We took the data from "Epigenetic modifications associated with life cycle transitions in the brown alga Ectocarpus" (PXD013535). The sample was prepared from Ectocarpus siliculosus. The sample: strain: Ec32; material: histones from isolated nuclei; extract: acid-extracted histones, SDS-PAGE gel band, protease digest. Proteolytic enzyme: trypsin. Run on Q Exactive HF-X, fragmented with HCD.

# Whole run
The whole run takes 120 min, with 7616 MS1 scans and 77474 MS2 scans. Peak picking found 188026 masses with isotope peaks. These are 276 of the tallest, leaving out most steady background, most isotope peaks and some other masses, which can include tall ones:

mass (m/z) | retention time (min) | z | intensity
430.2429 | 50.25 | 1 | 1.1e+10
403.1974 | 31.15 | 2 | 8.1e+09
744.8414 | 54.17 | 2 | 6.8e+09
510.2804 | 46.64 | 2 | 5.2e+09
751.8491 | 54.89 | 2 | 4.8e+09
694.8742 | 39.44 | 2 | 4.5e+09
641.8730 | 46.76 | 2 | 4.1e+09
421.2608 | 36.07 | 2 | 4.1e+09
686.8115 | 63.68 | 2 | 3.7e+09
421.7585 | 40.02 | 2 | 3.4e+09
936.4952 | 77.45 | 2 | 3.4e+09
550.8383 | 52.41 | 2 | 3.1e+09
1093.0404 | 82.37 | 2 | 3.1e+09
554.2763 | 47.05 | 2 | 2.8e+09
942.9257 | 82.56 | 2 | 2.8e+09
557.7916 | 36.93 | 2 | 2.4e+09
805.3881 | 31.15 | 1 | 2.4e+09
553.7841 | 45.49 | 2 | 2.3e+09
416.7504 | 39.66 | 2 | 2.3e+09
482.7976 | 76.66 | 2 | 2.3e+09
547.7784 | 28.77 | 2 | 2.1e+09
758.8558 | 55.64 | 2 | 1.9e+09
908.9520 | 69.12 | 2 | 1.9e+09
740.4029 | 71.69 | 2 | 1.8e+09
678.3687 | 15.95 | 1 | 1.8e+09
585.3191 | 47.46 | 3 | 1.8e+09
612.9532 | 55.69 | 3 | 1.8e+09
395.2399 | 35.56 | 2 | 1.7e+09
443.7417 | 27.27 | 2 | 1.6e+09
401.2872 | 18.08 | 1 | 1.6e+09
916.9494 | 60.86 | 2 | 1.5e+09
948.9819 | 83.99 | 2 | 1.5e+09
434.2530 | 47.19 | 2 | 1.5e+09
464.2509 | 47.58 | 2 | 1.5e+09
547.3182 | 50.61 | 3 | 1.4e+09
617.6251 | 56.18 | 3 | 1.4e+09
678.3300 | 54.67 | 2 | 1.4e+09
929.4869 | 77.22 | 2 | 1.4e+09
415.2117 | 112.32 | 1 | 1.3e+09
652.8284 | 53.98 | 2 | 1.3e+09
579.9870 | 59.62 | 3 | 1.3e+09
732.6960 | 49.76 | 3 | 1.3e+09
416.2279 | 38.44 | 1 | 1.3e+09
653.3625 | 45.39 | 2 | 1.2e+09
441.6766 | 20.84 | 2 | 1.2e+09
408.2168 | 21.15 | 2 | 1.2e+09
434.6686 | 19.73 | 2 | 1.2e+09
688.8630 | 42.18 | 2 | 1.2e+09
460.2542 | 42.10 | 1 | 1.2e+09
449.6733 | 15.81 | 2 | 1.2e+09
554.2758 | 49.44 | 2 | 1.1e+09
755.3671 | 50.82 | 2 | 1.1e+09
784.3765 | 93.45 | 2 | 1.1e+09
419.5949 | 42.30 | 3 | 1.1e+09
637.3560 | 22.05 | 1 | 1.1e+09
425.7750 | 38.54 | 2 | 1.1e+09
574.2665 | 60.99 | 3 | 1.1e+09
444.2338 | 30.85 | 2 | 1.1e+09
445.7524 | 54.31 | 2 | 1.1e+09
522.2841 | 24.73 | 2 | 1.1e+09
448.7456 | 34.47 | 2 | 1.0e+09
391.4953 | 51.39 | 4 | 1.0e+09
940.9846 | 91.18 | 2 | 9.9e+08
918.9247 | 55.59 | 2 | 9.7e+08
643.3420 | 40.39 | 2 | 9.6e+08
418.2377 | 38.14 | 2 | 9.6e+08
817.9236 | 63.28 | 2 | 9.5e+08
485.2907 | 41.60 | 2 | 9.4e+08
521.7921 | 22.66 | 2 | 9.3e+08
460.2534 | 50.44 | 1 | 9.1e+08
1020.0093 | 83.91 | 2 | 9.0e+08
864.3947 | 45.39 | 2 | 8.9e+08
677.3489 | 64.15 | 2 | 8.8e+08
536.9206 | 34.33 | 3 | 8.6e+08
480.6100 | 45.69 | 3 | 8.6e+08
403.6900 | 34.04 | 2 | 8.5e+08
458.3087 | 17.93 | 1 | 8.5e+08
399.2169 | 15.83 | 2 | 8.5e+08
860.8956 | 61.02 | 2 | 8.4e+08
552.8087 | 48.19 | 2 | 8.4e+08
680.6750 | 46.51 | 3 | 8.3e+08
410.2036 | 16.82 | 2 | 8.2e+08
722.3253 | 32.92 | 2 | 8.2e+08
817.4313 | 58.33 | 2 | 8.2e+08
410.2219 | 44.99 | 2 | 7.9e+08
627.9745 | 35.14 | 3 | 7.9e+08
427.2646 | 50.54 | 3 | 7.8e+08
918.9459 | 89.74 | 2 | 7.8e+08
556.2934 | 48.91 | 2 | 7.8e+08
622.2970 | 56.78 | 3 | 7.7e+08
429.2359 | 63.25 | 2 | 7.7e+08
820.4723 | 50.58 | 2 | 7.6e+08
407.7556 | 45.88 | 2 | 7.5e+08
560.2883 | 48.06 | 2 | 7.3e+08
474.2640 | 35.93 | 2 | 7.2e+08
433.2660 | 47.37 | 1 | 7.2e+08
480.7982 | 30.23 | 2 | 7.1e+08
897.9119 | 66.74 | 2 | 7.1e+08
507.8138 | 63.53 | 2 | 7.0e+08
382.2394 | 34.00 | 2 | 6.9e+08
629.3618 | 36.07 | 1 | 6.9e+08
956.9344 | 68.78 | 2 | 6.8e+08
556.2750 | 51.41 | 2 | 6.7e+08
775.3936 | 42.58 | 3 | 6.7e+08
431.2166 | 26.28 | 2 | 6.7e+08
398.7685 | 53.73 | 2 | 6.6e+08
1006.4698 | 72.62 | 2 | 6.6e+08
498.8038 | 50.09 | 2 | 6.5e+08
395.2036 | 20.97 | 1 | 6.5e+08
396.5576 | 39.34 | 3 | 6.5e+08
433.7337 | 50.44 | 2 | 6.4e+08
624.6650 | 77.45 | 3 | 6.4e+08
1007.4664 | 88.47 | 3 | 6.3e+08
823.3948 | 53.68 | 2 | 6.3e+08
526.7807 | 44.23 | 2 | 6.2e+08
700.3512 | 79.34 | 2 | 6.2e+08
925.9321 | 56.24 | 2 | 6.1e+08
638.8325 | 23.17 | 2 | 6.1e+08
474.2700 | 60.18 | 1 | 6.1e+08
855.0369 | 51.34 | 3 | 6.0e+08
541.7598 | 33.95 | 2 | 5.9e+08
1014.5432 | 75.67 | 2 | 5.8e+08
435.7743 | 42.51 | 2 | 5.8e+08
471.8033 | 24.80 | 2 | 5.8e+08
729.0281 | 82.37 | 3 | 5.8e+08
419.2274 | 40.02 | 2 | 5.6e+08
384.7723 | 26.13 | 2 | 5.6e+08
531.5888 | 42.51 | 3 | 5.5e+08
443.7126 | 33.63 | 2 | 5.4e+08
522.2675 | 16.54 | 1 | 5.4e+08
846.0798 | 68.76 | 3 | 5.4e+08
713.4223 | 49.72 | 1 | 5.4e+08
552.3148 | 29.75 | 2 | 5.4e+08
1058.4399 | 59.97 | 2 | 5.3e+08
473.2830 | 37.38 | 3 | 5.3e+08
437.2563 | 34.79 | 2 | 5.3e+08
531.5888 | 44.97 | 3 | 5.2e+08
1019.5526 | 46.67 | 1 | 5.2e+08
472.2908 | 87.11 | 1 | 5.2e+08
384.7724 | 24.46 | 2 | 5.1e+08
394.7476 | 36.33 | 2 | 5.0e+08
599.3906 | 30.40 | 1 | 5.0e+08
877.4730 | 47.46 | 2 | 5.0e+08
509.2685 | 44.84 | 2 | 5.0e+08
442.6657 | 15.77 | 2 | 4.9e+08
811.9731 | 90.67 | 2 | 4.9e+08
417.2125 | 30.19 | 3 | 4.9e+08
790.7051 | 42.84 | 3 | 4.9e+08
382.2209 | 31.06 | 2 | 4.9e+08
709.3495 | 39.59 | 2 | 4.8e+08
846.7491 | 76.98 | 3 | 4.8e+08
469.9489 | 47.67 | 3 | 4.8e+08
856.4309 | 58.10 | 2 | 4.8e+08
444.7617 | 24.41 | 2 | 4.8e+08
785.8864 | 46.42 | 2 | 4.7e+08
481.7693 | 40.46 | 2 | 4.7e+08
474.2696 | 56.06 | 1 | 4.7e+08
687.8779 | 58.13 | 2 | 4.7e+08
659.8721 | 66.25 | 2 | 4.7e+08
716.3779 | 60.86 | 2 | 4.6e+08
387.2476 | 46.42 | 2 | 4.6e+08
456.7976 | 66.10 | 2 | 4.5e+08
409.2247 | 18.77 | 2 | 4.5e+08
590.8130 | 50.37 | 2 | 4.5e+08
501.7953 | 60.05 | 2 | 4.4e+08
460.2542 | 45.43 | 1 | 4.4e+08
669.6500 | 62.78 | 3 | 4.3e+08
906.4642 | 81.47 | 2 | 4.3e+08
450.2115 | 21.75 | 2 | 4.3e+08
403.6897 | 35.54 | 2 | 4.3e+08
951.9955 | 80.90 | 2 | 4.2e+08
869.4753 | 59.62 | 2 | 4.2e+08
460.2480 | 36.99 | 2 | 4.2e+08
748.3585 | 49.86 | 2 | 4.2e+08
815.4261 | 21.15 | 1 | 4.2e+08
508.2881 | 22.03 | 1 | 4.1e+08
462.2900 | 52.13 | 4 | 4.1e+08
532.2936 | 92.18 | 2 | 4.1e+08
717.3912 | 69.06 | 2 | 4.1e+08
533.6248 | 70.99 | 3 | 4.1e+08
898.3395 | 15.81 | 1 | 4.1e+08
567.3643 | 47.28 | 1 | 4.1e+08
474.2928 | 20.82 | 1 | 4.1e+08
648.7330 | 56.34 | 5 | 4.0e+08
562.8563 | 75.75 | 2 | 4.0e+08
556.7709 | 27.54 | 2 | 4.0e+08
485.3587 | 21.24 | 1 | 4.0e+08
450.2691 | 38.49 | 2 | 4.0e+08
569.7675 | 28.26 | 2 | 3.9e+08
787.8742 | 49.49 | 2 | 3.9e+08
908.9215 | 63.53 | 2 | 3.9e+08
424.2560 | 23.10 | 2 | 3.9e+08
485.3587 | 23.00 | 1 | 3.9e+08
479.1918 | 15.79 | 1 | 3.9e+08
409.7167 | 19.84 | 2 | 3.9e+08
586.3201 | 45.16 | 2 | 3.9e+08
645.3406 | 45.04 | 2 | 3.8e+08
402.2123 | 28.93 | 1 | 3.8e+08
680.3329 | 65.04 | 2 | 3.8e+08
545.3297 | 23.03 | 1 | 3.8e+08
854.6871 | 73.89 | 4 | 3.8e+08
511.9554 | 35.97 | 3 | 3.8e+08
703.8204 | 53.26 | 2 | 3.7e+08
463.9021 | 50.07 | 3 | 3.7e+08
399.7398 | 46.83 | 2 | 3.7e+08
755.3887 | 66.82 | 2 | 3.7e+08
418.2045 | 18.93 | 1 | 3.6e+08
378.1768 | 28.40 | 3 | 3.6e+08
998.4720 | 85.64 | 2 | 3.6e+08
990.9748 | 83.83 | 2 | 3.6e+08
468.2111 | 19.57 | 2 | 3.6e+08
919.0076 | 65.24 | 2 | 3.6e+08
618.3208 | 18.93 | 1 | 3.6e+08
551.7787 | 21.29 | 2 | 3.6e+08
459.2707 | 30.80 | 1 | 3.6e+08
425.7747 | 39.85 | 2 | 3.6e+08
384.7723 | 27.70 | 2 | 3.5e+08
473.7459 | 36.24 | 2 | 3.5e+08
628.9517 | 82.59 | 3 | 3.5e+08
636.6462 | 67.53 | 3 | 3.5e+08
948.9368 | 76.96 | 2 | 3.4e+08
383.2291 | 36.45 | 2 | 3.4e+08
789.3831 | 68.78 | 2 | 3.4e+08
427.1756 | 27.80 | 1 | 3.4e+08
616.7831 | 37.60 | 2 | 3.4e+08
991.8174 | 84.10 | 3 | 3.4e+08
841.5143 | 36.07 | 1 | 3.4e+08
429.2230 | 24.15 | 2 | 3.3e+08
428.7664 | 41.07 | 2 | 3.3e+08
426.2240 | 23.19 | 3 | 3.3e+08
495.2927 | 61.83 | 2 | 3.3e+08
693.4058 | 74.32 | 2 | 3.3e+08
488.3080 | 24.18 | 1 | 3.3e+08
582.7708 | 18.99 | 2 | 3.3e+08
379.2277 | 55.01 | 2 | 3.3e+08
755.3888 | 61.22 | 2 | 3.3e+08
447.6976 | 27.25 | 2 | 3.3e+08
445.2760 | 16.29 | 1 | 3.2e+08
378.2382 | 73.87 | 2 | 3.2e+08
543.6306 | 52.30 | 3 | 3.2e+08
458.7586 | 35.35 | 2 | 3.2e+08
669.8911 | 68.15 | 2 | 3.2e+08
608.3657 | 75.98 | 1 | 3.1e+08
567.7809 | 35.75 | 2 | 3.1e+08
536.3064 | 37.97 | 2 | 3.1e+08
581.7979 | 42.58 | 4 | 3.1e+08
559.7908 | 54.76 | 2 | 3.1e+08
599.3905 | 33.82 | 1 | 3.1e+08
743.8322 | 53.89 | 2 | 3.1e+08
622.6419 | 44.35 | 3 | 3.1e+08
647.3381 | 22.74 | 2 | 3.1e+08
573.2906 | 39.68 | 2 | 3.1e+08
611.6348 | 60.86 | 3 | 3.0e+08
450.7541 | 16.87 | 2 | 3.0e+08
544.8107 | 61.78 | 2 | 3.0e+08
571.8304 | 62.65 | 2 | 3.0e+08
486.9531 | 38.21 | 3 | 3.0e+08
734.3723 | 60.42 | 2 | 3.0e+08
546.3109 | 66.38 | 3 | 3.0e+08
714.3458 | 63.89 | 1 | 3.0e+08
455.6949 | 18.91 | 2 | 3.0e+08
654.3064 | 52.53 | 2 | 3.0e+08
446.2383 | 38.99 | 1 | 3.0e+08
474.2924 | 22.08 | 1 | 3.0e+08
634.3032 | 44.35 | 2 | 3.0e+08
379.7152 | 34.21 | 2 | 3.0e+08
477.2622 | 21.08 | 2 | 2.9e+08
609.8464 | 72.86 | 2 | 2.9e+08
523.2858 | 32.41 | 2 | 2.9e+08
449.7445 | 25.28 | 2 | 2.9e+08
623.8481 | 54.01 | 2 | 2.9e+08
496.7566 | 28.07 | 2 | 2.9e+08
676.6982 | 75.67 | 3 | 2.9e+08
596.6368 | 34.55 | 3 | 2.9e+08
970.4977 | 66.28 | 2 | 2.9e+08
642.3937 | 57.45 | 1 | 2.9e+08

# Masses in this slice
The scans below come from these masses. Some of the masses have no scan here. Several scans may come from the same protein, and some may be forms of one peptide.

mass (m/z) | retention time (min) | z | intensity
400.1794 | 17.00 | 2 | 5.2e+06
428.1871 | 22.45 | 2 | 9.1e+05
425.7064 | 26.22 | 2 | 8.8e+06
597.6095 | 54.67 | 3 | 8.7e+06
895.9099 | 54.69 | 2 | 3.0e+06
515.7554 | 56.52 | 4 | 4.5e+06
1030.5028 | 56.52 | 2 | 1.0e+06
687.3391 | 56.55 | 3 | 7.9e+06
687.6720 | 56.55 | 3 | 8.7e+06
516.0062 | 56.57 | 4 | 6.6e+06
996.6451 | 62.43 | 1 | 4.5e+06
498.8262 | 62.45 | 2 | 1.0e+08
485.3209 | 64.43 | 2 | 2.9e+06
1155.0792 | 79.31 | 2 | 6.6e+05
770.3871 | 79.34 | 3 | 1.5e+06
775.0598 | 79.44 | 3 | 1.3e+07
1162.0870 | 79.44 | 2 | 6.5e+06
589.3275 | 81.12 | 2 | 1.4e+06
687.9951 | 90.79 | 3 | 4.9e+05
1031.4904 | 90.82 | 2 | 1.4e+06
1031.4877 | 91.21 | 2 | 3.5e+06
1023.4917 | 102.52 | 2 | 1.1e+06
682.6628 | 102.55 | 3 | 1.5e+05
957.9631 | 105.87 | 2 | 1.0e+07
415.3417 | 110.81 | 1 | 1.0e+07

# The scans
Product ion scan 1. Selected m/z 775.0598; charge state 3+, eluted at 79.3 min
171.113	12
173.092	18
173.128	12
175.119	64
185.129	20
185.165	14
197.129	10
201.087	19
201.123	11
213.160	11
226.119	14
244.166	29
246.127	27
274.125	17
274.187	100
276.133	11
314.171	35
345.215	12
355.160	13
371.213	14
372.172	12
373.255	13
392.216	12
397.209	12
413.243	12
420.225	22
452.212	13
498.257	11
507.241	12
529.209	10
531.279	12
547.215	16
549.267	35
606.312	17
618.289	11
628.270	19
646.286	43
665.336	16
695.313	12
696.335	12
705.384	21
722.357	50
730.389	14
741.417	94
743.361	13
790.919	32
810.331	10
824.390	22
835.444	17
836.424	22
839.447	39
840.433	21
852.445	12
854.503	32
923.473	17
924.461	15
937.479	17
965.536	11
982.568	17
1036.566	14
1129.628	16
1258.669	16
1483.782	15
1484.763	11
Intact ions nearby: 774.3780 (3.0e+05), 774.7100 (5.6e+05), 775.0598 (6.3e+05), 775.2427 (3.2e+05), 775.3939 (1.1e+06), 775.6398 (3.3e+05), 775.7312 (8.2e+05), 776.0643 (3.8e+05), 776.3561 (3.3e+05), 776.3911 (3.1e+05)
Ranking:
- C[Propionamide]VGTDVPPPQEFQLPLADTPK [75%]
Assigned peaks: 244.166 -> y2, 246.127 -> a2, 274.125 -> b2, 314.171 -> y6-NH3++, 345.215 -> y3, 355.160 -> internal PQE, 371.213 -> y7++, 397.209 -> internal PLAD, 420.225 -> internal PPPQ, 452.212 -> internal PPQE, 498.257 -> internal PLADT, 529.209 -> b5-H2O, 531.279 -> y5, 547.215 -> b5, 549.267 -> internal PPPQE, 618.289 -> a6, 628.270 -> b6-H2O, 646.286 -> b6, 696.335 -> internal PPPQEF, 741.417 -> y7, 790.919 -> y14++, 839.447 -> y15++, 854.503 -> y8, 937.479 -> y17-H2O++, 965.536 -> y9-NH3, 982.568 -> y9, 1129.628 -> y10, 1258.669 -> y11, 1483.782 -> y13

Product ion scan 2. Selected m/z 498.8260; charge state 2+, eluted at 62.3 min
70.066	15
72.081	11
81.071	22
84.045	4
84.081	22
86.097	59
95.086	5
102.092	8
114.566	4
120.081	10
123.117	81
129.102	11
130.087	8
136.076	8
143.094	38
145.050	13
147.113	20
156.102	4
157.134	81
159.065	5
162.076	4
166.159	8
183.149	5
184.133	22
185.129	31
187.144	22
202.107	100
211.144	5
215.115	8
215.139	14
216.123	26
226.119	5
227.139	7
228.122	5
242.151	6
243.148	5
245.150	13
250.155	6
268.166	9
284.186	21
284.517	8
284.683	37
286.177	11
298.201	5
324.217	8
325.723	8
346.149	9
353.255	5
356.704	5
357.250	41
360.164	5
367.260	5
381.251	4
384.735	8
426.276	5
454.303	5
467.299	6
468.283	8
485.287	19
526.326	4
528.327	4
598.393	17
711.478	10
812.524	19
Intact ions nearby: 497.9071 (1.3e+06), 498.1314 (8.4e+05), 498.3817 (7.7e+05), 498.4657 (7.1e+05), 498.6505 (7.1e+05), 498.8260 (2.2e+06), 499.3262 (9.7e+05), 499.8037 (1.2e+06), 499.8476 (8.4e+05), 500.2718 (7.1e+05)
Ranking:
- ALTLLQPIK [99%]
Assigned peaks: 70.066 -> immonium P, 84.045 -> immonium Q-NH3, 84.081 -> immonium K-NH3, 86.097 -> immonium L/I, 129.102 -> y1-H2O, 130.087 -> y1-NH3, 147.113 -> y1, 157.134 -> a2, 185.129 -> b2, 268.166 -> b3-H2O, 286.177 -> b3, 357.250 -> y3, 381.251 -> b4-H2O, 454.303 -> y8-H2O++, 467.299 -> y4-H2O, 468.283 -> y4-NH3, 598.393 -> y5, 711.478 -> y6, 812.524 -> y7

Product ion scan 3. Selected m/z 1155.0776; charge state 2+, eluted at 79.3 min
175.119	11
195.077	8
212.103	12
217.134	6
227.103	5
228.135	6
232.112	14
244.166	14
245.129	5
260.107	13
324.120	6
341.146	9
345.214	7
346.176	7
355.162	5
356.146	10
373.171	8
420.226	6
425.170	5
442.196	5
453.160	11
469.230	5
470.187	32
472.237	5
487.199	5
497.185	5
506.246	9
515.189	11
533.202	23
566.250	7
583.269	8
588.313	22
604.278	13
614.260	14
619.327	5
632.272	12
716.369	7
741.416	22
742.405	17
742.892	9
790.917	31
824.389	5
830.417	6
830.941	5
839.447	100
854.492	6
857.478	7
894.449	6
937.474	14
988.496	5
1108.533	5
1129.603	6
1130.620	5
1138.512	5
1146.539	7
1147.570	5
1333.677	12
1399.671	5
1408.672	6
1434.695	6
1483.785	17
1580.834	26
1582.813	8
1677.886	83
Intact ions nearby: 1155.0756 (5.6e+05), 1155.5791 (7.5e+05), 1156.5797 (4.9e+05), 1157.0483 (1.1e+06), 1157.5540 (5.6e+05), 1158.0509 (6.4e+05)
Ranking:
- C[Carbamidomethyl]VGTDVPPPQEFQLPLADTPK [99%]
Assigned peaks: 232.112 -> a2, 244.166 -> y2, 260.107 -> b2, 345.214 -> y3, 355.162 -> internal PQE, 373.171 -> internal VGTD, 420.226 -> internal PPPQ, 515.189 -> b5-H2O, 533.202 -> b5, 604.278 -> a6, 614.260 -> b6-H2O, 632.272 -> b6, 741.416 -> y7, 790.917 -> y14++, 830.941 -> y15-NH3++, 839.447 -> y15++, 854.492 -> y8, 988.496 -> y18-NH3++, 1483.785 -> y13, 1580.834 -> y14, 1677.886 -> y15

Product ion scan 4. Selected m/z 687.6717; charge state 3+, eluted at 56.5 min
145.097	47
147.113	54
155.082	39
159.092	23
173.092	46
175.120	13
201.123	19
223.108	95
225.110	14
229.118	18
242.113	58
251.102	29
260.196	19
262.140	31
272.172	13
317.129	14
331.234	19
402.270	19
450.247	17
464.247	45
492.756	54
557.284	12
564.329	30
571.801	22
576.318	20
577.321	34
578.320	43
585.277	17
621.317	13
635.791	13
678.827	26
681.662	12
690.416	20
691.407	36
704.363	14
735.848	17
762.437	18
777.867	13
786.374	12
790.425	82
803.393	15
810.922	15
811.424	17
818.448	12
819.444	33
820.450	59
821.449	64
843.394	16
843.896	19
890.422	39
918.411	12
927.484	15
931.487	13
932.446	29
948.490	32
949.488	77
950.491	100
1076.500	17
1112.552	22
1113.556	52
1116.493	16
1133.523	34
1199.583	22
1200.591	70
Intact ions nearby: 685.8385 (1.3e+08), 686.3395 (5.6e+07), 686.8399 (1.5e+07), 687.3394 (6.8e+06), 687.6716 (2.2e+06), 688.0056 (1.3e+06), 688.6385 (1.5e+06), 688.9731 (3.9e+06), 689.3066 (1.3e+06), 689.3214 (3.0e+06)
Ranking:
- IRFFPEHGWADNTNLDK selected as M+1 [99%]
Assigned peaks: 147.113 -> y1, 159.092 -> immonium W, 262.140 -> y2, 464.247 -> b7++, 492.756 -> b8++, 564.329 -> b4, 621.317 -> b10++, 635.791 -> y11++, 678.827 -> b11++, 681.662 -> prec-NH3+++, 704.363 -> y6, 735.848 -> b12++, 777.867 -> b13-NH3++, 786.374 -> b13++, 790.425 -> b6, 843.394 -> b14++, 843.896 -> b14++ 13C, 890.422 -> y8, 927.484 -> b7, 1076.500 -> y9, 1116.493 -> y10-NH3, 1133.523 -> y10

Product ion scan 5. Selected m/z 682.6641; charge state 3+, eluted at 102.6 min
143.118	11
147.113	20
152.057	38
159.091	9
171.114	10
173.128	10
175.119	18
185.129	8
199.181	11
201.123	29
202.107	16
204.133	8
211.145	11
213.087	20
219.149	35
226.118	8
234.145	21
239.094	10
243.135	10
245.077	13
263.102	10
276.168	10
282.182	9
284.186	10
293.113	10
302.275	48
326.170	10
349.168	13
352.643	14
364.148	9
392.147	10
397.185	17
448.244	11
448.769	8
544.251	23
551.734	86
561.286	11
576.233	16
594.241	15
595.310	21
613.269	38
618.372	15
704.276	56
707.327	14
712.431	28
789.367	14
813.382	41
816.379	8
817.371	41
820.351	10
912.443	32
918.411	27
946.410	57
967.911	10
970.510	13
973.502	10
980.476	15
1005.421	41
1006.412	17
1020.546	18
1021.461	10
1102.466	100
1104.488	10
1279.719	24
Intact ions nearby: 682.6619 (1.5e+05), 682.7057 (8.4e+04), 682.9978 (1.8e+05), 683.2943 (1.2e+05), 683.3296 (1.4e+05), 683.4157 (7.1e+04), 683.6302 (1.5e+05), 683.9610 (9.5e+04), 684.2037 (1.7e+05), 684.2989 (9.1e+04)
Ranking:
- ETYEAIQADIVSMFVDSK [99%]
Assigned peaks: 147.113 -> y1, 213.087 -> b2-H2O, 234.145 -> y2, 349.168 -> y3, 364.148 -> internal YEA, 448.244 -> y4, 576.233 -> b5-H2O, 594.241 -> b5, 595.310 -> y5, 707.327 -> b6, 813.382 -> y7, 817.371 -> b7-H2O, 912.443 -> y8, 1021.461 -> b9

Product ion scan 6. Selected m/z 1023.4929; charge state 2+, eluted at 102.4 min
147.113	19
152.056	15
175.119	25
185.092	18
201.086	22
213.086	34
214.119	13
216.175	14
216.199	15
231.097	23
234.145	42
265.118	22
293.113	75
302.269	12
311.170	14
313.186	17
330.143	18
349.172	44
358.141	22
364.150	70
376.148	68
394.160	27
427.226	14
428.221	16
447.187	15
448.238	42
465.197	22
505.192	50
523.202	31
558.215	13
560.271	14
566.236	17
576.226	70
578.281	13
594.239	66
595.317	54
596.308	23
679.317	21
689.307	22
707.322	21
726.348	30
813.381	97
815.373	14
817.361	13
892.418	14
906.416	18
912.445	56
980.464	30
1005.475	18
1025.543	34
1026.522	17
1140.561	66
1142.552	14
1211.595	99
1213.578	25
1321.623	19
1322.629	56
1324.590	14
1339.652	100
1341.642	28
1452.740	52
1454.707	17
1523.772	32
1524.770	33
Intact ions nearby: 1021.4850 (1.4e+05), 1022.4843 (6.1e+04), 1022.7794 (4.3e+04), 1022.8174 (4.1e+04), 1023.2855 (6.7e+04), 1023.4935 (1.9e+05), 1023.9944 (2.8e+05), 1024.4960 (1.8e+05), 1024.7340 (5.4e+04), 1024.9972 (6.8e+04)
The same neutral mass as scan 5, in a different charge state and at about the same time. The peaks in common include scan 5's b5, b6, y1, y2, y3, y4, y7 and y8.
Ranking:
- ETYEAIQADIVSMFVDSK [99%]
Assigned peaks: 147.113 -> y1, 201.086 -> internal EA, 213.086 -> b2-H2O, 231.097 -> b2, 234.145 -> y2, 265.118 -> internal TY, 293.113 -> internal YE, 313.186 -> internal AIQ, 349.172 -> y3, 364.150 -> internal YEA, 376.148 -> b3-H2O, 394.160 -> b3, 448.238 -> y4, 465.197 -> internal TYEA, 505.192 -> b4-H2O, 523.202 -> b4, 576.226 -> b5-H2O, 578.281 -> y5-NH3, 594.239 -> b5, 689.307 -> b6-H2O, 707.322 -> b6, 726.348 -> y6, 813.381 -> y7, 906.416 -> b8, 912.445 -> y8, 1025.543 -> y9, 1140.561 -> y10, 1211.595 -> y11, 1322.629 -> y12-NH3, 1339.652 -> y12, 1452.740 -> y13, 1523.772 -> y14, 1524.770 -> y14 13C

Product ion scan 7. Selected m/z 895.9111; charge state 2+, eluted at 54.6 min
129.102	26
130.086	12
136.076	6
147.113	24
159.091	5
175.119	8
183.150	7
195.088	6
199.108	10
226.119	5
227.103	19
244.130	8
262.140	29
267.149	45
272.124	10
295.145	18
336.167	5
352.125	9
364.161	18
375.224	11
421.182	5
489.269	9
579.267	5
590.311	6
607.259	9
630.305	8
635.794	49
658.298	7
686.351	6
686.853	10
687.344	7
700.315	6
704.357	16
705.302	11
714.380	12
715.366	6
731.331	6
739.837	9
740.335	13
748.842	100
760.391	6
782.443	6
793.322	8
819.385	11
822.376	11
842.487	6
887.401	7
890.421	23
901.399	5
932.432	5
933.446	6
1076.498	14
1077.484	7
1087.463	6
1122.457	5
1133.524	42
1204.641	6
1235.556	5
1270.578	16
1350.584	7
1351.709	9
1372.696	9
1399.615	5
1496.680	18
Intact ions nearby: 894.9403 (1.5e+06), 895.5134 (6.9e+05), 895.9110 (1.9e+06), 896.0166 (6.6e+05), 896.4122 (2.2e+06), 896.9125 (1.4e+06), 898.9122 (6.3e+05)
Ranking:
- FFPEHGWADNTNLDK [99%]
Assigned peaks: 129.102 -> y1-H2O, 130.086 -> y1-NH3, 147.113 -> y1, 159.091 -> immonium W, 195.088 -> internal HG, 199.108 -> internal PE-CO, 227.103 -> internal PE, 244.130 -> y2-H2O, 262.140 -> y2, 267.149 -> a2, 295.145 -> b2, 364.161 -> internal PEH, 375.224 -> y3, 421.182 -> internal PEHG, 489.269 -> y4, 590.311 -> y5, 607.259 -> internal PEHGW, 630.305 -> a5, 635.794 -> y11++, 658.298 -> b5, 686.351 -> y6-H2O, 700.315 -> y12++, 704.357 -> y6, 739.837 -> y13-H2O++, 740.335 -> y13-NH3++, 748.842 -> y13++, 819.385 -> y7, 822.376 -> y14++, 887.401 -> prec-NH3++, 890.421 -> y8, 901.399 -> b7, 1076.498 -> y9, 1087.463 -> b9, 1133.524 -> y10, 1270.578 -> y11, 1399.615 -> y12, 1496.680 -> y13

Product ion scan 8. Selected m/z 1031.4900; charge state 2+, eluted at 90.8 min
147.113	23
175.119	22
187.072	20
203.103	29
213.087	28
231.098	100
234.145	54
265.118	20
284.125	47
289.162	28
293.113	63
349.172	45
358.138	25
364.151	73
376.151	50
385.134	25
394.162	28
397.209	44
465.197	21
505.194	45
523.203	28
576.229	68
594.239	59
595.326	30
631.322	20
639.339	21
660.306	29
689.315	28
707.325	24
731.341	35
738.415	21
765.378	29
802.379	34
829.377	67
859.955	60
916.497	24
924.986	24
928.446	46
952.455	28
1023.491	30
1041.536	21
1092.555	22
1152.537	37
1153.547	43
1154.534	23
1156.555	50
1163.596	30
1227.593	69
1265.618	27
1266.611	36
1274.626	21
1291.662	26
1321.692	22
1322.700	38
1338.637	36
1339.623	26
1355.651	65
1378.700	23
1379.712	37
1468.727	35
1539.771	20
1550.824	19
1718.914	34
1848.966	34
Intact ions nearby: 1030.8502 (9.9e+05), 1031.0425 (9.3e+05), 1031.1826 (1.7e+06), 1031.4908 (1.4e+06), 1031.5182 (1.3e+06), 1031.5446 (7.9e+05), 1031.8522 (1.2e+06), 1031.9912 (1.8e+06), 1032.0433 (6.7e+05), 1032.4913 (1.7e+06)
Compared with scan 6, this peptide measures about 15.99 Da heavier. The peaks in common include that scan's b2, b3, b4, b5, b6, y1, y2 and y3. Shifted by that mass: scan 6's y7 to 829.377, y8 to 928.446, y9 to 1041.536, y10 to 1156.555, y11 to 1227.593.
Ranking:
- ETYEAIQADIVSM[Oxidation]FVDSK [99%]
Assigned peaks: 147.113 -> y1, 203.103 -> a2, 213.087 -> b2-H2O, 231.098 -> b2, 234.145 -> y2, 265.118 -> internal TY, 293.113 -> internal YE, 349.172 -> y3, 364.151 -> internal YEA, 376.151 -> b3-H2O, 394.162 -> b3, 465.197 -> internal TYEA, 505.194 -> b4-H2O, 523.203 -> b4, 576.229 -> b5-H2O, 594.239 -> b5, 689.315 -> b6-H2O, 707.325 -> b6, 765.378 -> y7-CH4SO, 829.377 -> y7, 928.446 -> y8, 1041.536 -> y9, 1092.555 -> y10-CH4SO, 1156.555 -> y10, 1163.596 -> y11-CH4SO, 1227.593 -> y11, 1291.662 -> y12-CH4SO, 1338.637 -> y12-NH3, 1355.651 -> y12, 1468.727 -> y13, 1539.771 -> y14
Probable second peptide in the scan: EGESIQAALDAASPGTTILIEAGTYHEAFK (3+, m/z 1030.85): 187.072 -> b2, 631.322 -> y5, 952.455 -> y8, 1023.491 -> y9, 1152.537 -> y10, 1265.618 -> y11, 1378.700 -> y12

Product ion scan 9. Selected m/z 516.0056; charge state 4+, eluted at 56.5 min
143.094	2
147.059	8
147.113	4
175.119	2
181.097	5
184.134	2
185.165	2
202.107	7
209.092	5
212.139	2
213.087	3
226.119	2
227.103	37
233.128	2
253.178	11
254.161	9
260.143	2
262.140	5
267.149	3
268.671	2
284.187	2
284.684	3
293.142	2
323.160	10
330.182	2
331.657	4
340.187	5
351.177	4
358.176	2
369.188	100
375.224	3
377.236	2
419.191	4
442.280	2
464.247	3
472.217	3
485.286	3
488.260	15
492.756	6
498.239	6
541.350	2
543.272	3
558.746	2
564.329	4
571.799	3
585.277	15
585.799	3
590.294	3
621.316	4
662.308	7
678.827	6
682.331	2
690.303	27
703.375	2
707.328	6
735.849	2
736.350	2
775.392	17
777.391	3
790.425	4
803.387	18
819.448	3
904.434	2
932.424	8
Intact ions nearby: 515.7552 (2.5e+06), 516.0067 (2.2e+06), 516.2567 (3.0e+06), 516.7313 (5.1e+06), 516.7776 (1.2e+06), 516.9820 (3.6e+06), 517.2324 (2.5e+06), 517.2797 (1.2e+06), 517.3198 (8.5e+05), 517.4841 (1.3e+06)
Ranking:
- IRFFPEHGWADNTNLDK selected as M+1 [90%]
Assigned peaks: 147.113 -> y1, 262.140 -> y2, 375.224 -> y3, 464.247 -> b7++, 492.756 -> b8++, 558.746 -> y10-NH3++, 564.329 -> b4, 585.799 -> b9++, 621.316 -> b10++, 678.827 -> b11++, 735.849 -> b12++, 736.350 -> b12++ 13C, 790.425 -> b6

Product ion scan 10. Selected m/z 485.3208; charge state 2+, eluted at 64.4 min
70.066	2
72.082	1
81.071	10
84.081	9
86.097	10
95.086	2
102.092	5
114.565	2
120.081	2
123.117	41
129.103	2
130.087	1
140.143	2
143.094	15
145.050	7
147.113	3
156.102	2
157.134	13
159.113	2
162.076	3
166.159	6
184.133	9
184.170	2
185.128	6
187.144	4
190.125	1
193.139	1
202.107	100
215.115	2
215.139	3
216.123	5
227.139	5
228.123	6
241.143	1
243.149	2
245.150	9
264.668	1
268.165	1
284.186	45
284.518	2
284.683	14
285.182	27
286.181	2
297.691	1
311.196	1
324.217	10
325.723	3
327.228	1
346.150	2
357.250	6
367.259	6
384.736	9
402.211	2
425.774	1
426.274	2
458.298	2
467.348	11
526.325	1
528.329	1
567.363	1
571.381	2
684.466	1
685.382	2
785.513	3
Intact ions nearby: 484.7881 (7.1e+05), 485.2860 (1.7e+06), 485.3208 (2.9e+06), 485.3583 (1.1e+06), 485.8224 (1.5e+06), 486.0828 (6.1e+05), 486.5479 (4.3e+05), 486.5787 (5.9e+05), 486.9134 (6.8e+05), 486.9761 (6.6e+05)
Ranking:
- ALTLLTPIK [90%]
Assigned peaks: 70.066 -> immonium P, 84.081 -> immonium K-NH3, 86.097 -> immonium L/I, 129.103 -> y1-H2O, 130.087 -> y1-NH3, 147.113 -> y1, 157.134 -> a2, 185.128 -> b2, 268.165 -> b3-H2O, 357.250 -> y3, 458.298 -> y4, 571.381 -> y5, 684.466 -> y6, 785.513 -> y7

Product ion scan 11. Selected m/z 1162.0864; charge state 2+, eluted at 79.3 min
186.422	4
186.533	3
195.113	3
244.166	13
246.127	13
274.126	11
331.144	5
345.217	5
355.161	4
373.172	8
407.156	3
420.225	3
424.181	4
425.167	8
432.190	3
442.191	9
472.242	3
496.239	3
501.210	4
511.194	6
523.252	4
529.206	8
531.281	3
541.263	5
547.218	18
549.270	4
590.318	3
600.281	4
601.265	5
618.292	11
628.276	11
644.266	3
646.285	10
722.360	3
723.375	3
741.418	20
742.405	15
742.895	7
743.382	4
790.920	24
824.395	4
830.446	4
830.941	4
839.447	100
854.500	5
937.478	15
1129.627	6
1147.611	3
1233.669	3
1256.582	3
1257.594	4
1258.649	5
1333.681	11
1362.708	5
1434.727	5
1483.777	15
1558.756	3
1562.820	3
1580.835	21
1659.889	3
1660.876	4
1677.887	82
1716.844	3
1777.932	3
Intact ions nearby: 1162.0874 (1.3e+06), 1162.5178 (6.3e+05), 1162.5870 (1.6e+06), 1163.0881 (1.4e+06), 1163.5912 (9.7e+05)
Compared with scan 3, this peptide measures about 14.02 Da heavier. Recurring here: scan 3's y3, y7, y8, y13, y14, y14++, y15 and y15++. Shifted by that mass: scan 3's b2 to 274.126, b5 to 547.218, b6 to 646.285.
Ranking:
- C[Propionamide]VGTDVPPPQEFQLPLADTPK [75%]
Assigned peaks: 195.113 -> internal PP, 244.166 -> y2, 246.127 -> a2, 274.126 -> b2, 331.144 -> b3, 345.217 -> y3, 355.161 -> internal PQE, 373.172 -> internal VGTD, 420.225 -> internal PPPQ, 432.190 -> b4, 529.206 -> b5-H2O, 531.281 -> y5, 547.218 -> b5, 549.270 -> internal PPPQE, 618.292 -> a6, 628.276 -> b6-H2O, 646.285 -> b6, 741.418 -> y7, 790.920 -> y14++, 830.446 -> y15-H2O++, 830.941 -> y15-NH3++, 839.447 -> y15++, 854.500 -> y8, 937.478 -> y17-H2O++, 1129.627 -> y10, 1483.777 -> y13, 1562.820 -> y14-H2O, 1580.835 -> y14, 1659.889 -> y15-H2O, 1660.876 -> y15-NH3, 1677.887 -> y15

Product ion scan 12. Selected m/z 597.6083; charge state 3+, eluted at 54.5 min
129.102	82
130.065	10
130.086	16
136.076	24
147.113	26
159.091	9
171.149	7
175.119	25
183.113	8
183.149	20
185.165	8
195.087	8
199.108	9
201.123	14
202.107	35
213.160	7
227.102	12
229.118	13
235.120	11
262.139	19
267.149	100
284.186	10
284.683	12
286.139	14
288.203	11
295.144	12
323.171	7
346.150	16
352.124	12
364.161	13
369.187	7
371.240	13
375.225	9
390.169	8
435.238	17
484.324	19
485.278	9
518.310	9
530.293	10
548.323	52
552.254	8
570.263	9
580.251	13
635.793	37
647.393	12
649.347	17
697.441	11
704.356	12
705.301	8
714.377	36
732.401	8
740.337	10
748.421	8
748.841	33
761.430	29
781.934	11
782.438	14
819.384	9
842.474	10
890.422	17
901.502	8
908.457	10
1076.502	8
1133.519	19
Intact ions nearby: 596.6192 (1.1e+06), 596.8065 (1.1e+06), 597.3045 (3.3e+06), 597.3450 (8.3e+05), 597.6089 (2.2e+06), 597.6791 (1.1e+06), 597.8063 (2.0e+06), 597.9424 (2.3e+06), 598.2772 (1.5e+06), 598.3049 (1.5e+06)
The same neutral mass as scan 7, in a different charge state and at about the same time. Shared peaks include that scan's y3, y6, y7, y8, y9, y10, y11++ and y13++.
Ranking:
- FFPEHGWADNTNLDK [99%]
Assigned peaks: 129.102 -> y1-H2O, 130.086 -> y1-NH3, 147.113 -> y1, 159.091 -> immonium W, 262.139 -> y2, 267.149 -> a2, 295.144 -> b2, 346.150 -> internal PEH-H2O, 364.161 -> internal PEH, 375.225 -> y3, 635.793 -> y11++, 704.356 -> y6, 748.841 -> y13++, 819.384 -> y7, 890.422 -> y8, 1076.502 -> y9, 1133.519 -> y10
Probable second peptide in the scan: LDGM[Oxidation]NVLM[Oxidation]IR (2+, m/z 597.30): 175.119 -> y1, 229.118 -> b2, 286.139 -> b3, 288.203 -> y2, 435.238 -> y3, 548.323 -> y4, 647.393 -> y5, 761.430 -> y6

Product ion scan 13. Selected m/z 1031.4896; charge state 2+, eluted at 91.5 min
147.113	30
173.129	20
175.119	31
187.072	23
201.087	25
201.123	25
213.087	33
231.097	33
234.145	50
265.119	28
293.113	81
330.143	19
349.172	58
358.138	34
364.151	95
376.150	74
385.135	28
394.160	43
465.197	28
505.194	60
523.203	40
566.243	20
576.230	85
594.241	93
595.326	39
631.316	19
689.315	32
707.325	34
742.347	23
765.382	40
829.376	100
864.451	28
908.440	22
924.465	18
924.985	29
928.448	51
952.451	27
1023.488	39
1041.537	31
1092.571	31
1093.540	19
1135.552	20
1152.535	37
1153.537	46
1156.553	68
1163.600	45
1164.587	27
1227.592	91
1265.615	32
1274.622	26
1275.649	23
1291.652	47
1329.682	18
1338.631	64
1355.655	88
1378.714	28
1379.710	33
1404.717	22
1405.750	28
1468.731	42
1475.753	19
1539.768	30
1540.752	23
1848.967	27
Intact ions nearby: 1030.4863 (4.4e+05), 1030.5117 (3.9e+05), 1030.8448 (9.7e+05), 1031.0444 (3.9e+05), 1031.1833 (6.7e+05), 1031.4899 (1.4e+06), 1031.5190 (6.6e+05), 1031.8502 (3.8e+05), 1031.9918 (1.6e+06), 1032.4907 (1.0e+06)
Same precursor as scan 8. Recurring here: scan 8's y7, y8, y9, y10, y11, y12, y13 and y14.
Ranking:
- ETYEAIQADIVSM[Oxidation]FVDSK [99%]
Assigned peaks: 147.113 -> y1, 201.087 -> internal EA, 213.087 -> b2-H2O, 231.097 -> b2, 234.145 -> y2, 265.119 -> internal TY, 293.113 -> internal YE, 349.172 -> y3, 364.151 -> internal YEA, 376.150 -> b3-H2O, 394.160 -> b3, 465.197 -> internal TYEA, 505.194 -> b4-H2O, 523.203 -> b4, 566.243 -> a5, 576.230 -> b5-H2O, 594.241 -> b5, 689.315 -> b6-H2O, 707.325 -> b6, 742.347 -> y6, 765.382 -> y7-CH4SO, 829.376 -> y7, 864.451 -> y8-CH4SO, 928.448 -> y8, 1041.537 -> y9, 1156.553 -> y10, 1163.600 -> y11-CH4SO, 1227.592 -> y11, 1291.652 -> y12-CH4SO, 1338.631 -> y12-NH3, 1355.655 -> y12, 1468.731 -> y13, 1539.768 -> y14
Probable second peptide in the scan: EGESIQAALDAASPGTTILIEAGTYHEAFK (3+, m/z 1030.85): 187.072 -> b2, 631.316 -> y5, 952.451 -> y8, 1023.488 -> y9, 1152.535 -> y10, 1265.615 -> y11

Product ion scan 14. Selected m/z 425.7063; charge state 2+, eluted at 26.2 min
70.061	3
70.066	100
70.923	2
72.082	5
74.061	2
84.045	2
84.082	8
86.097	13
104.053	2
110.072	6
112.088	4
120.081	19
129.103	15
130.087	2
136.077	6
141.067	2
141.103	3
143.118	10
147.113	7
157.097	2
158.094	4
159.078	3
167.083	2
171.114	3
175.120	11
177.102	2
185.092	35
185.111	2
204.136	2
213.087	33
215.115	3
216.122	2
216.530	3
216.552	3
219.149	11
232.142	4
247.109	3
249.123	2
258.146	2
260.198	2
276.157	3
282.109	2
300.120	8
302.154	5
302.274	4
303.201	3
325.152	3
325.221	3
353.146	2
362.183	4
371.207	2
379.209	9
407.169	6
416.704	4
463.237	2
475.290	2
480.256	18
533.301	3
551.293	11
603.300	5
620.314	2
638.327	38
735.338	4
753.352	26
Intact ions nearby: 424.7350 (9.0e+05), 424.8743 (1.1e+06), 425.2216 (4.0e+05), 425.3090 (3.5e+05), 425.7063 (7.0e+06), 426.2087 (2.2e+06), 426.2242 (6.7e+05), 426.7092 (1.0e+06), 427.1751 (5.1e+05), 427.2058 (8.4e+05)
Ranking:
- PDSATFGR [99%]
Assigned peaks: 70.066 -> immonium P, 74.061 -> immonium T, 112.088 -> immonium R-NH3, 120.081 -> immonium F, 141.067 -> internal SA-H2O, 158.094 -> y1-NH3, 159.078 -> internal SA, 175.120 -> y1, 185.092 -> a2, 213.087 -> b2, 215.115 -> y2-NH3, 232.142 -> y2, 249.123 -> internal TF, 282.109 -> b3-H2O, 300.120 -> b3, 353.146 -> b4-H2O, 362.183 -> y3-NH3, 379.209 -> y3, 416.704 -> prec-H2O++, 463.237 -> y4-NH3, 480.256 -> y4, 551.293 -> y5, 620.314 -> y6-H2O, 638.327 -> y6, 735.338 -> y7-H2O, 753.352 -> y7

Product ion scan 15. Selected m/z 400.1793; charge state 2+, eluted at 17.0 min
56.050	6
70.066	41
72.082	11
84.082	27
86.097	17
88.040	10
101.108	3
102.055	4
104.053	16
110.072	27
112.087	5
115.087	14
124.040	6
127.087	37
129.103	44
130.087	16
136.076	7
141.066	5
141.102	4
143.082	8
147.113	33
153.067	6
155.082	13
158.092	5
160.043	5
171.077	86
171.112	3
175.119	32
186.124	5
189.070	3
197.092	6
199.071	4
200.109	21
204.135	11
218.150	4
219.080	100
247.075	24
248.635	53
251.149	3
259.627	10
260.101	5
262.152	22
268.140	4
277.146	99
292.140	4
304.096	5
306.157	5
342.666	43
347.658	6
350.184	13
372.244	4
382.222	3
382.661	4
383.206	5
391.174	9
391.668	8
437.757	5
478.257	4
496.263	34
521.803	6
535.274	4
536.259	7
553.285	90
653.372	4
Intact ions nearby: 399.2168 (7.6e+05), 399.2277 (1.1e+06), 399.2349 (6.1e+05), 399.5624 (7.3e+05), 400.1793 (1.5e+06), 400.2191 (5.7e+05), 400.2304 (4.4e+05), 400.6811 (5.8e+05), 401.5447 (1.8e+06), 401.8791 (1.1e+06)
Ranking:
- DMGPHSR [80%]
Assigned peaks: 70.066 -> immonium P, 88.040 -> a1, 104.053 -> immonium M, 110.072 -> immonium H, 112.087 -> immonium R-NH3, 127.087 -> internal GP-CO, 155.082 -> internal GP, 158.092 -> y1-NH3, 175.119 -> y1, 189.070 -> internal MG, 219.080 -> a2, 247.075 -> b2, 248.635 -> y4++, 262.152 -> y2, 268.140 -> y5-H2O++, 277.146 -> y5++, 292.140 -> internal GPH, 304.096 -> b3, 342.666 -> y6++, 391.174 -> prec-H2O++, 391.668 -> prec-NH3++, 478.257 -> y4-H2O, 496.263 -> y4, 535.274 -> y5-H2O, 536.259 -> y5-NH3, 553.285 -> y5

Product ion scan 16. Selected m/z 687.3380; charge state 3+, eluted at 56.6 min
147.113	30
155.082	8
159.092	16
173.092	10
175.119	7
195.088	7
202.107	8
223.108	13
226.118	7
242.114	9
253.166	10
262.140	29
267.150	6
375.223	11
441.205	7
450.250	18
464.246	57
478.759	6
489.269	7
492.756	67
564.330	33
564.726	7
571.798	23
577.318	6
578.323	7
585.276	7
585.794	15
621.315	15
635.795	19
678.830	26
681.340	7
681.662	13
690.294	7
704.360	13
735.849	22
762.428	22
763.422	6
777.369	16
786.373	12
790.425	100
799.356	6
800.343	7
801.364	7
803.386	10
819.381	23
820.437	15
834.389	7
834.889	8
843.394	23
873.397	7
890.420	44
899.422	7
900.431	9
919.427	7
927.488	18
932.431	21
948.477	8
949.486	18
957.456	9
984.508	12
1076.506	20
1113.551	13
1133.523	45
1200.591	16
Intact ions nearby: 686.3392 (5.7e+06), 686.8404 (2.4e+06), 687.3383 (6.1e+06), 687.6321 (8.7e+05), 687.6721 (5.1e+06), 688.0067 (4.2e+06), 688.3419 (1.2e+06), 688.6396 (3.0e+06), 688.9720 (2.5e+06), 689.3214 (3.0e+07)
Against scan 7, the neutral mass is about 269.18 Da heavier. The peaks in common include that scan's y3, y4, y6, y7, y8, y9, y10 and y11++. Shifted by that mass: scan 7's b2 to 564.330 (b4 here), b5 to 927.488 (b7 here).
Ranking:
- IRFFPEHGWADNTNLDK [99%]
Assigned peaks: 147.113 -> y1, 159.092 -> immonium W, 195.088 -> internal HG, 253.166 -> b2-NH3, 262.140 -> y2, 375.223 -> y3, 464.246 -> b7++, 489.269 -> y4, 492.756 -> b8++, 564.330 -> b4, 585.794 -> b9++, 621.315 -> b10++, 635.795 -> y11++, 678.830 -> b11++, 681.340 -> prec-H2O+++, 681.662 -> prec-NH3+++, 704.360 -> y6, 735.849 -> b12++, 762.428 -> a6, 777.369 -> b13-H2O++, 786.373 -> b13++, 790.425 -> b6, 819.381 -> y7, 834.389 -> b14-H2O++, 834.889 -> b14-NH3++, 843.394 -> b14++, 873.397 -> y8-NH3, 890.420 -> y8, 927.488 -> b7, 957.456 -> b16++, 984.508 -> b8, 1076.506 -> y9, 1133.523 -> y10

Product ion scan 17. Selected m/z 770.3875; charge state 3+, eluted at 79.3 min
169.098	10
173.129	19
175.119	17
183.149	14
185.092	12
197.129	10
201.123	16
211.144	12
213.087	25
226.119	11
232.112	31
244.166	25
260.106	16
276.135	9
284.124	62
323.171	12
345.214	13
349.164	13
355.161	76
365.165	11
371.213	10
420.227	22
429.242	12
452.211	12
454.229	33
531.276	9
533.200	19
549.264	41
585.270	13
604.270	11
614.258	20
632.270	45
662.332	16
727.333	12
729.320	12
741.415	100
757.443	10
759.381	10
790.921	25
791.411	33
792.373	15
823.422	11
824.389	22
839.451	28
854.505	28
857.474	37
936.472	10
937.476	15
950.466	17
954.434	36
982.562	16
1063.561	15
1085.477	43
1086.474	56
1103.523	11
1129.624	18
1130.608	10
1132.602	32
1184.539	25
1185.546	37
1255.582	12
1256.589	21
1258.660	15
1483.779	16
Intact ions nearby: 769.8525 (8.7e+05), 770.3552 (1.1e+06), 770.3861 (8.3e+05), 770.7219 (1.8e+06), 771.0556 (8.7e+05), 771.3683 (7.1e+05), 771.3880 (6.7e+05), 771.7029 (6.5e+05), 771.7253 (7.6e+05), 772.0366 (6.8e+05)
The same neutral mass as scan 3, at another charge and at about the same time. Recurring here: that scan's b6, y2, y3, y7, y8, y13, y14++ and y15++.
Ranking:
- C[Carbamidomethyl]VGTDVPPPQEFQLPLADTPK [99%]
Assigned peaks: 232.112 -> a2, 244.166 -> y2, 260.106 -> b2, 323.171 -> internal PPQ, 345.214 -> y3, 355.161 -> internal PQE, 371.213 -> y7++, 420.227 -> internal PPPQ, 452.211 -> internal PPQE, 531.276 -> y5, 533.200 -> b5, 549.264 -> internal PPPQE, 614.258 -> b6-H2O, 632.270 -> b6, 729.320 -> b7, 741.415 -> y7, 790.921 -> y14++, 839.451 -> y15++, 854.505 -> y8, 937.476 -> y17-H2O++, 982.562 -> y9, 1129.624 -> y10, 1258.660 -> y11, 1483.779 -> y13

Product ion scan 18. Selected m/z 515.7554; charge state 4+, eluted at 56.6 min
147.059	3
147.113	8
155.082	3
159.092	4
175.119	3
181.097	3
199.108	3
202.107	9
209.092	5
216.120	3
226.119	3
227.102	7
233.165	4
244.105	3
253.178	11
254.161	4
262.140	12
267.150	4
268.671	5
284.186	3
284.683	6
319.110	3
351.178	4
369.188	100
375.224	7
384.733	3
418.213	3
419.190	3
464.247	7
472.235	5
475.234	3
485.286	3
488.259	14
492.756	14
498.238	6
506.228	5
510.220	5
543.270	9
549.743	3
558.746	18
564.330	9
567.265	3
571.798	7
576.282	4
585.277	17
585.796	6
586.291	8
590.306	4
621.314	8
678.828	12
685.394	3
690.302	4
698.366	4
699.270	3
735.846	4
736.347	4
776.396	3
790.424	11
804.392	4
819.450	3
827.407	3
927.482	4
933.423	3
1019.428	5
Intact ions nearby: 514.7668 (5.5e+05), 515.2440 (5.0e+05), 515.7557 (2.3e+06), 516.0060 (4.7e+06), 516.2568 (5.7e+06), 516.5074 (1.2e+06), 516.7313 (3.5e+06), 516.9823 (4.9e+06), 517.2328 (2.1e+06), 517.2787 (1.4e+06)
The same neutral mass as scan 16, in a different charge state and at about the same time. Recurring here: that scan's b8++, b9++, b10++, b11++, b12++, y1, y2 and y3.
Ranking:
- IRFFPEHGWADNTNLDK [99%]
Assigned peaks: 147.113 -> y1, 159.092 -> immonium W, 262.140 -> y2, 375.224 -> y3, 464.247 -> b7++, 472.235 -> y4-NH3, 492.756 -> b8++, 558.746 -> y10-NH3++, 564.330 -> b4, 567.265 -> y10++, 585.796 -> b9++, 621.314 -> b10++, 678.828 -> b11++, 735.846 -> b12++, 736.347 -> b12++ 13C, 790.424 -> b6, 927.482 -> b7

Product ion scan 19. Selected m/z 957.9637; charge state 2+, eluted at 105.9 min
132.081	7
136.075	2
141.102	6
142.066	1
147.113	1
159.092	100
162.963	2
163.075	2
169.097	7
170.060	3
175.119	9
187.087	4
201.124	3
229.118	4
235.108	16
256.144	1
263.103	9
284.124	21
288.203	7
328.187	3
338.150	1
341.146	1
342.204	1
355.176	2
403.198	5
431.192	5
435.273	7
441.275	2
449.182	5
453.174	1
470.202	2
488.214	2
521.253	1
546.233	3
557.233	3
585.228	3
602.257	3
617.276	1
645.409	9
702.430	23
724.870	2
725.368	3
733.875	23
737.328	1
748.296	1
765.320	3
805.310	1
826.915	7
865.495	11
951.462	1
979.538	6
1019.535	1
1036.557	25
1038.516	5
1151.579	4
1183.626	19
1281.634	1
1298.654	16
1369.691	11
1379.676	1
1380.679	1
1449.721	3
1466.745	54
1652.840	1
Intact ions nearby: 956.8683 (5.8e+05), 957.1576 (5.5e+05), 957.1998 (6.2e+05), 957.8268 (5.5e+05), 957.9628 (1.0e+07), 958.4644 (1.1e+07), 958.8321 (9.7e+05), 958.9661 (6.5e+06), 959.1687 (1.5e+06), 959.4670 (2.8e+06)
Ranking:
- DFWPADFGNYGPLFIR [99%]
Assigned peaks: 136.075 -> immonium Y, 141.102 -> internal PA-CO, 159.092 -> immonium W, 169.097 -> internal PA, 175.119 -> y1, 235.108 -> a2, 263.103 -> b2, 284.124 -> internal PAD, 288.203 -> y2, 355.176 -> internal WPA, 431.192 -> internal PADF, 435.273 -> y3, 449.182 -> b3, 470.202 -> internal WPAD, 488.214 -> internal PADFG, 546.233 -> b4, 602.257 -> internal PADFGN, 617.276 -> b5, 645.409 -> y5, 702.430 -> y6, 724.870 -> y13-H2O++, 725.368 -> y13-NH3++, 733.875 -> y13++, 826.915 -> y14++, 865.495 -> y7, 979.538 -> y8, 1019.535 -> y9-NH3, 1036.557 -> y9, 1183.626 -> y10, 1281.634 -> y11-NH3, 1298.654 -> y11, 1369.691 -> y12, 1449.721 -> y13-NH3, 1466.745 -> y13

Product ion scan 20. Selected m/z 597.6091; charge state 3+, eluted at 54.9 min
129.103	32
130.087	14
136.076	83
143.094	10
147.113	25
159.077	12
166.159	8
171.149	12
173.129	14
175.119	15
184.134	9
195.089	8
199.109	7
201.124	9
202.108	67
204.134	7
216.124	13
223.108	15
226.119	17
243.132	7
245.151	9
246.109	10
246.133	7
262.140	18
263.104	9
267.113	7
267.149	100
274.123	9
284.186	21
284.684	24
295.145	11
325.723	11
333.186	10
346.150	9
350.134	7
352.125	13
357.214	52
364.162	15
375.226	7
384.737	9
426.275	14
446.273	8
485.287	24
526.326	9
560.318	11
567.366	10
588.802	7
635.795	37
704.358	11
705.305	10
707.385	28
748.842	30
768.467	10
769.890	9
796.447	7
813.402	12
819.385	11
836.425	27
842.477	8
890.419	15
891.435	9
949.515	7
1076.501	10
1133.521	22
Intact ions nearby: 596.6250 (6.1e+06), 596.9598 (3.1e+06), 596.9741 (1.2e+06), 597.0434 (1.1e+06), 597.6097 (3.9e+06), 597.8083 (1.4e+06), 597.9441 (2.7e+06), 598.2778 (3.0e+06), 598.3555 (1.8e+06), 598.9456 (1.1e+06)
The same neutral mass as scan 7, in a different charge state and at about the same time. The peaks in common include scan 7's y3, y6, y7, y8, y9, y10, y11++ and y13++.
Ranking:
- FFPEHGWADNTNLDK [99%]
Assigned peaks: 129.103 -> y1-H2O, 130.087 -> y1-NH3, 147.113 -> y1, 262.140 -> y2, 267.149 -> a2, 295.145 -> b2, 346.150 -> internal PEH-H2O, 357.214 -> y3-H2O, 364.162 -> internal PEH, 375.226 -> y3, 635.795 -> y11++, 704.358 -> y6, 748.842 -> y13++, 819.385 -> y7, 890.419 -> y8, 1076.501 -> y9, 1133.521 -> y10
Probable second peptide in the scan: TGSLEFNIASR (2+, m/z 597.81): 159.077 -> b2, 175.119 -> y1, 246.109 -> b3, 333.186 -> y3, 446.273 -> y4, 560.318 -> y5, 707.385 -> y6, 836.425 -> y7, 949.515 -> y8

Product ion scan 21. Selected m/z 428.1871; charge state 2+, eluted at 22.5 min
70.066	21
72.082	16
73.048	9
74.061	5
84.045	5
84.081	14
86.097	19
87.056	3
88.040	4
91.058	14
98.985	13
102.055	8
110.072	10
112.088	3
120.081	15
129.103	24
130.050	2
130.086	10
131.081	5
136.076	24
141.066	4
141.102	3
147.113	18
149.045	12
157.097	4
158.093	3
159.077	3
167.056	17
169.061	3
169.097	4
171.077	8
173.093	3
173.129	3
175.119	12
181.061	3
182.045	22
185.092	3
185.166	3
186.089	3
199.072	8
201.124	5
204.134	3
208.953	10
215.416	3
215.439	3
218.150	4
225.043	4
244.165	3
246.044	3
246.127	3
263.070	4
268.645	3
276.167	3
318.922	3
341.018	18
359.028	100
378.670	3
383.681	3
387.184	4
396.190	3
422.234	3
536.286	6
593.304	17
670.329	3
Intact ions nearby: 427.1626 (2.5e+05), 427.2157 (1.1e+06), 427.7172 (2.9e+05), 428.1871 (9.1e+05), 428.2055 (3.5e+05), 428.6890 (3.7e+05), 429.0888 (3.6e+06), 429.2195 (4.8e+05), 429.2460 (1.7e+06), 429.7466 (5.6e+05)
Ranking:
- DM[Oxidation]GPYTR [95%]
Assigned peaks: 70.066 -> immonium P, 74.061 -> immonium T, 88.040 -> a1, 112.088 -> immonium R-NH3, 136.076 -> immonium Y, 158.093 -> y1-NH3, 175.119 -> y1, 199.072 -> b2-CH4SO, 263.070 -> b2, 268.645 -> y4++, 276.167 -> y2, 396.190 -> prec-CH4SO++, 536.286 -> y4, 593.304 -> y5

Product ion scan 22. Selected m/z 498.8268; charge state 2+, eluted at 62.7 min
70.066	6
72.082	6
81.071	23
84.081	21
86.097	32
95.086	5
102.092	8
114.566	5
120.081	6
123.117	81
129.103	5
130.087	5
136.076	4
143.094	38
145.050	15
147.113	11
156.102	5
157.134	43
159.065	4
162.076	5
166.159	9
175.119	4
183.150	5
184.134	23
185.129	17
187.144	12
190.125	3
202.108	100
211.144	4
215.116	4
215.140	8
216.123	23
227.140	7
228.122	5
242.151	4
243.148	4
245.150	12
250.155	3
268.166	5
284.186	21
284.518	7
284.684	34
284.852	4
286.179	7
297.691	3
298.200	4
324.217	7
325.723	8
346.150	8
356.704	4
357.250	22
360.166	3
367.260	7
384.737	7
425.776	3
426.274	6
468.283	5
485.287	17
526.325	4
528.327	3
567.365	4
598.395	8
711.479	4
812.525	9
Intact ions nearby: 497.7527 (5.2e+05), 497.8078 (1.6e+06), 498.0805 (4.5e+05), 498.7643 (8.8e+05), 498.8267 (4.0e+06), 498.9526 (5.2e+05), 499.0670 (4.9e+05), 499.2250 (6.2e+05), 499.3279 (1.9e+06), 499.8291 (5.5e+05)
The same precursor as scan 2 and at about the same time. Recurring here: scan 2's b2, b3, y1, y3, y5, y6 and y7.
Ranking:
- ALTLLQPIK [99%]
Assigned peaks: 70.066 -> immonium P, 84.081 -> immonium K-NH3, 86.097 -> immonium L/I, 129.103 -> y1-H2O, 130.087 -> y1-NH3, 147.113 -> y1, 157.134 -> a2, 185.129 -> b2, 268.166 -> b3-H2O, 286.179 -> b3, 357.250 -> y3, 468.283 -> y4-NH3, 598.395 -> y5, 711.479 -> y6, 812.525 -> y7

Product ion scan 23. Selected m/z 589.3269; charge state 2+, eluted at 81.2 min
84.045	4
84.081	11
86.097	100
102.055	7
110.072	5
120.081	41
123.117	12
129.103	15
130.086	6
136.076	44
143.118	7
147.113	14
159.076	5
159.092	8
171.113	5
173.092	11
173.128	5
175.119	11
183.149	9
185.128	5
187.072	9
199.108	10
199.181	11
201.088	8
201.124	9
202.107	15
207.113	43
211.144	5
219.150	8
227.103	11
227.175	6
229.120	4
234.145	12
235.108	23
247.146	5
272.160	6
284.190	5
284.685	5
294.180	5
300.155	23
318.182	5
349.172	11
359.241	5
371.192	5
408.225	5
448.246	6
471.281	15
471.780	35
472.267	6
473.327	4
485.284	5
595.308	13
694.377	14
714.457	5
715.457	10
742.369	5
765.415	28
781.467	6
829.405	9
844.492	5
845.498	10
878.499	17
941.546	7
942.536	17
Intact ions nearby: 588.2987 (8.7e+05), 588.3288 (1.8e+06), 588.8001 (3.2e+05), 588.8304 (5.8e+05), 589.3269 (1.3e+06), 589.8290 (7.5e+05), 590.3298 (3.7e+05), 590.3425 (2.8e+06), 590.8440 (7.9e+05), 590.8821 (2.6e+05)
Ranking:
- ADILAVFVDSK [99%]
Assigned peaks: 84.081 -> immonium K-NH3, 86.097 -> immonium L/I, 120.081 -> immonium F, 129.103 -> y1-H2O, 130.086 -> y1-NH3, 147.113 -> y1, 159.076 -> a2, 187.072 -> b2, 234.145 -> y2, 272.160 -> a3, 300.155 -> b3, 318.182 -> internal AVF, 349.172 -> y3, 595.308 -> y5, 694.377 -> y6, 765.415 -> y7, 878.499 -> y8

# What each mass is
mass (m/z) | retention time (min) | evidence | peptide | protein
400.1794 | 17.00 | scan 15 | DMGPHSR (uncertain) | CAT, if the peptide is right
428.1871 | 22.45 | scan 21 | DM[Oxidation]GPYTR | a variant or close relative of CAT
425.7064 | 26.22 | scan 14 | PDSATFGR | CAT
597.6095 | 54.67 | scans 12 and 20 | FFPEHGWADNTNLDK | CAT
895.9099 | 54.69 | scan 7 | FFPEHGWADNTNLDK | CAT
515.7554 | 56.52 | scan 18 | IRFFPEHGWADNTNLDK | CAT
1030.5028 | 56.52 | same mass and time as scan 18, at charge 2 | IRFFPEHGWADNTNLDK | CAT
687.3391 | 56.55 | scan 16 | IRFFPEHGWADNTNLDK | CAT
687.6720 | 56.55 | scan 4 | IRFFPEHGWADNTNLDK selected as M+1 | CAT
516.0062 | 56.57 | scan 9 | IRFFPEHGWADNTNLDK selected as M+1 | CAT
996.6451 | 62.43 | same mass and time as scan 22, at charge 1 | ALTLLQPIK | CAT
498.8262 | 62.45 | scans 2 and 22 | ALTLLQPIK | CAT
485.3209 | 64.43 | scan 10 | ALTLLTPIK | a variant or close relative of CAT
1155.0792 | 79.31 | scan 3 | C[Carbamidomethyl]VGTDVPPPQEFQLPLADTPK | CAT
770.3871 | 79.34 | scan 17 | C[Carbamidomethyl]VGTDVPPPQEFQLPLADTPK | CAT
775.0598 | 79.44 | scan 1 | C[Propionamide]VGTDVPPPQEFQLPLADTPK (uncertain) | CAT, if the peptide is right
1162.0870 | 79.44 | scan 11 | C[Propionamide]VGTDVPPPQEFQLPLADTPK (uncertain) | CAT, if the peptide is right
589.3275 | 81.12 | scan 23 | ADILAVFVDSK | a variant or close relative of CAT
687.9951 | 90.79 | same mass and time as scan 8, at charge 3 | ETYEAIQADIVSM[Oxidation]FVDSK | CAT
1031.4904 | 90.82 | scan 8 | ETYEAIQADIVSM[Oxidation]FVDSK | CAT
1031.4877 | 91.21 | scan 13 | ETYEAIQADIVSM[Oxidation]FVDSK | CAT
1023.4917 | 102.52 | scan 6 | ETYEAIQADIVSMFVDSK | CAT
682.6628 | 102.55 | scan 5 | ETYEAIQADIVSMFVDSK | CAT
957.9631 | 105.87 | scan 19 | DFWPADFGNYGPLFIR | CAT
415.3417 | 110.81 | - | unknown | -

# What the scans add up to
- Scans 2, 3, 4, 5, 6, 7, 8, 9, 10, 12, 13, 14, 16, 17, 18, 19, 20, 21, 22 and 23: 10 peptides of Catalase is an enzyme, present in all aerobic cells, that decomposes hydrogen peroxide to molecular (CAT, D8LN39) or of its close relatives. Scans 1, 11 and 15 may belong here too.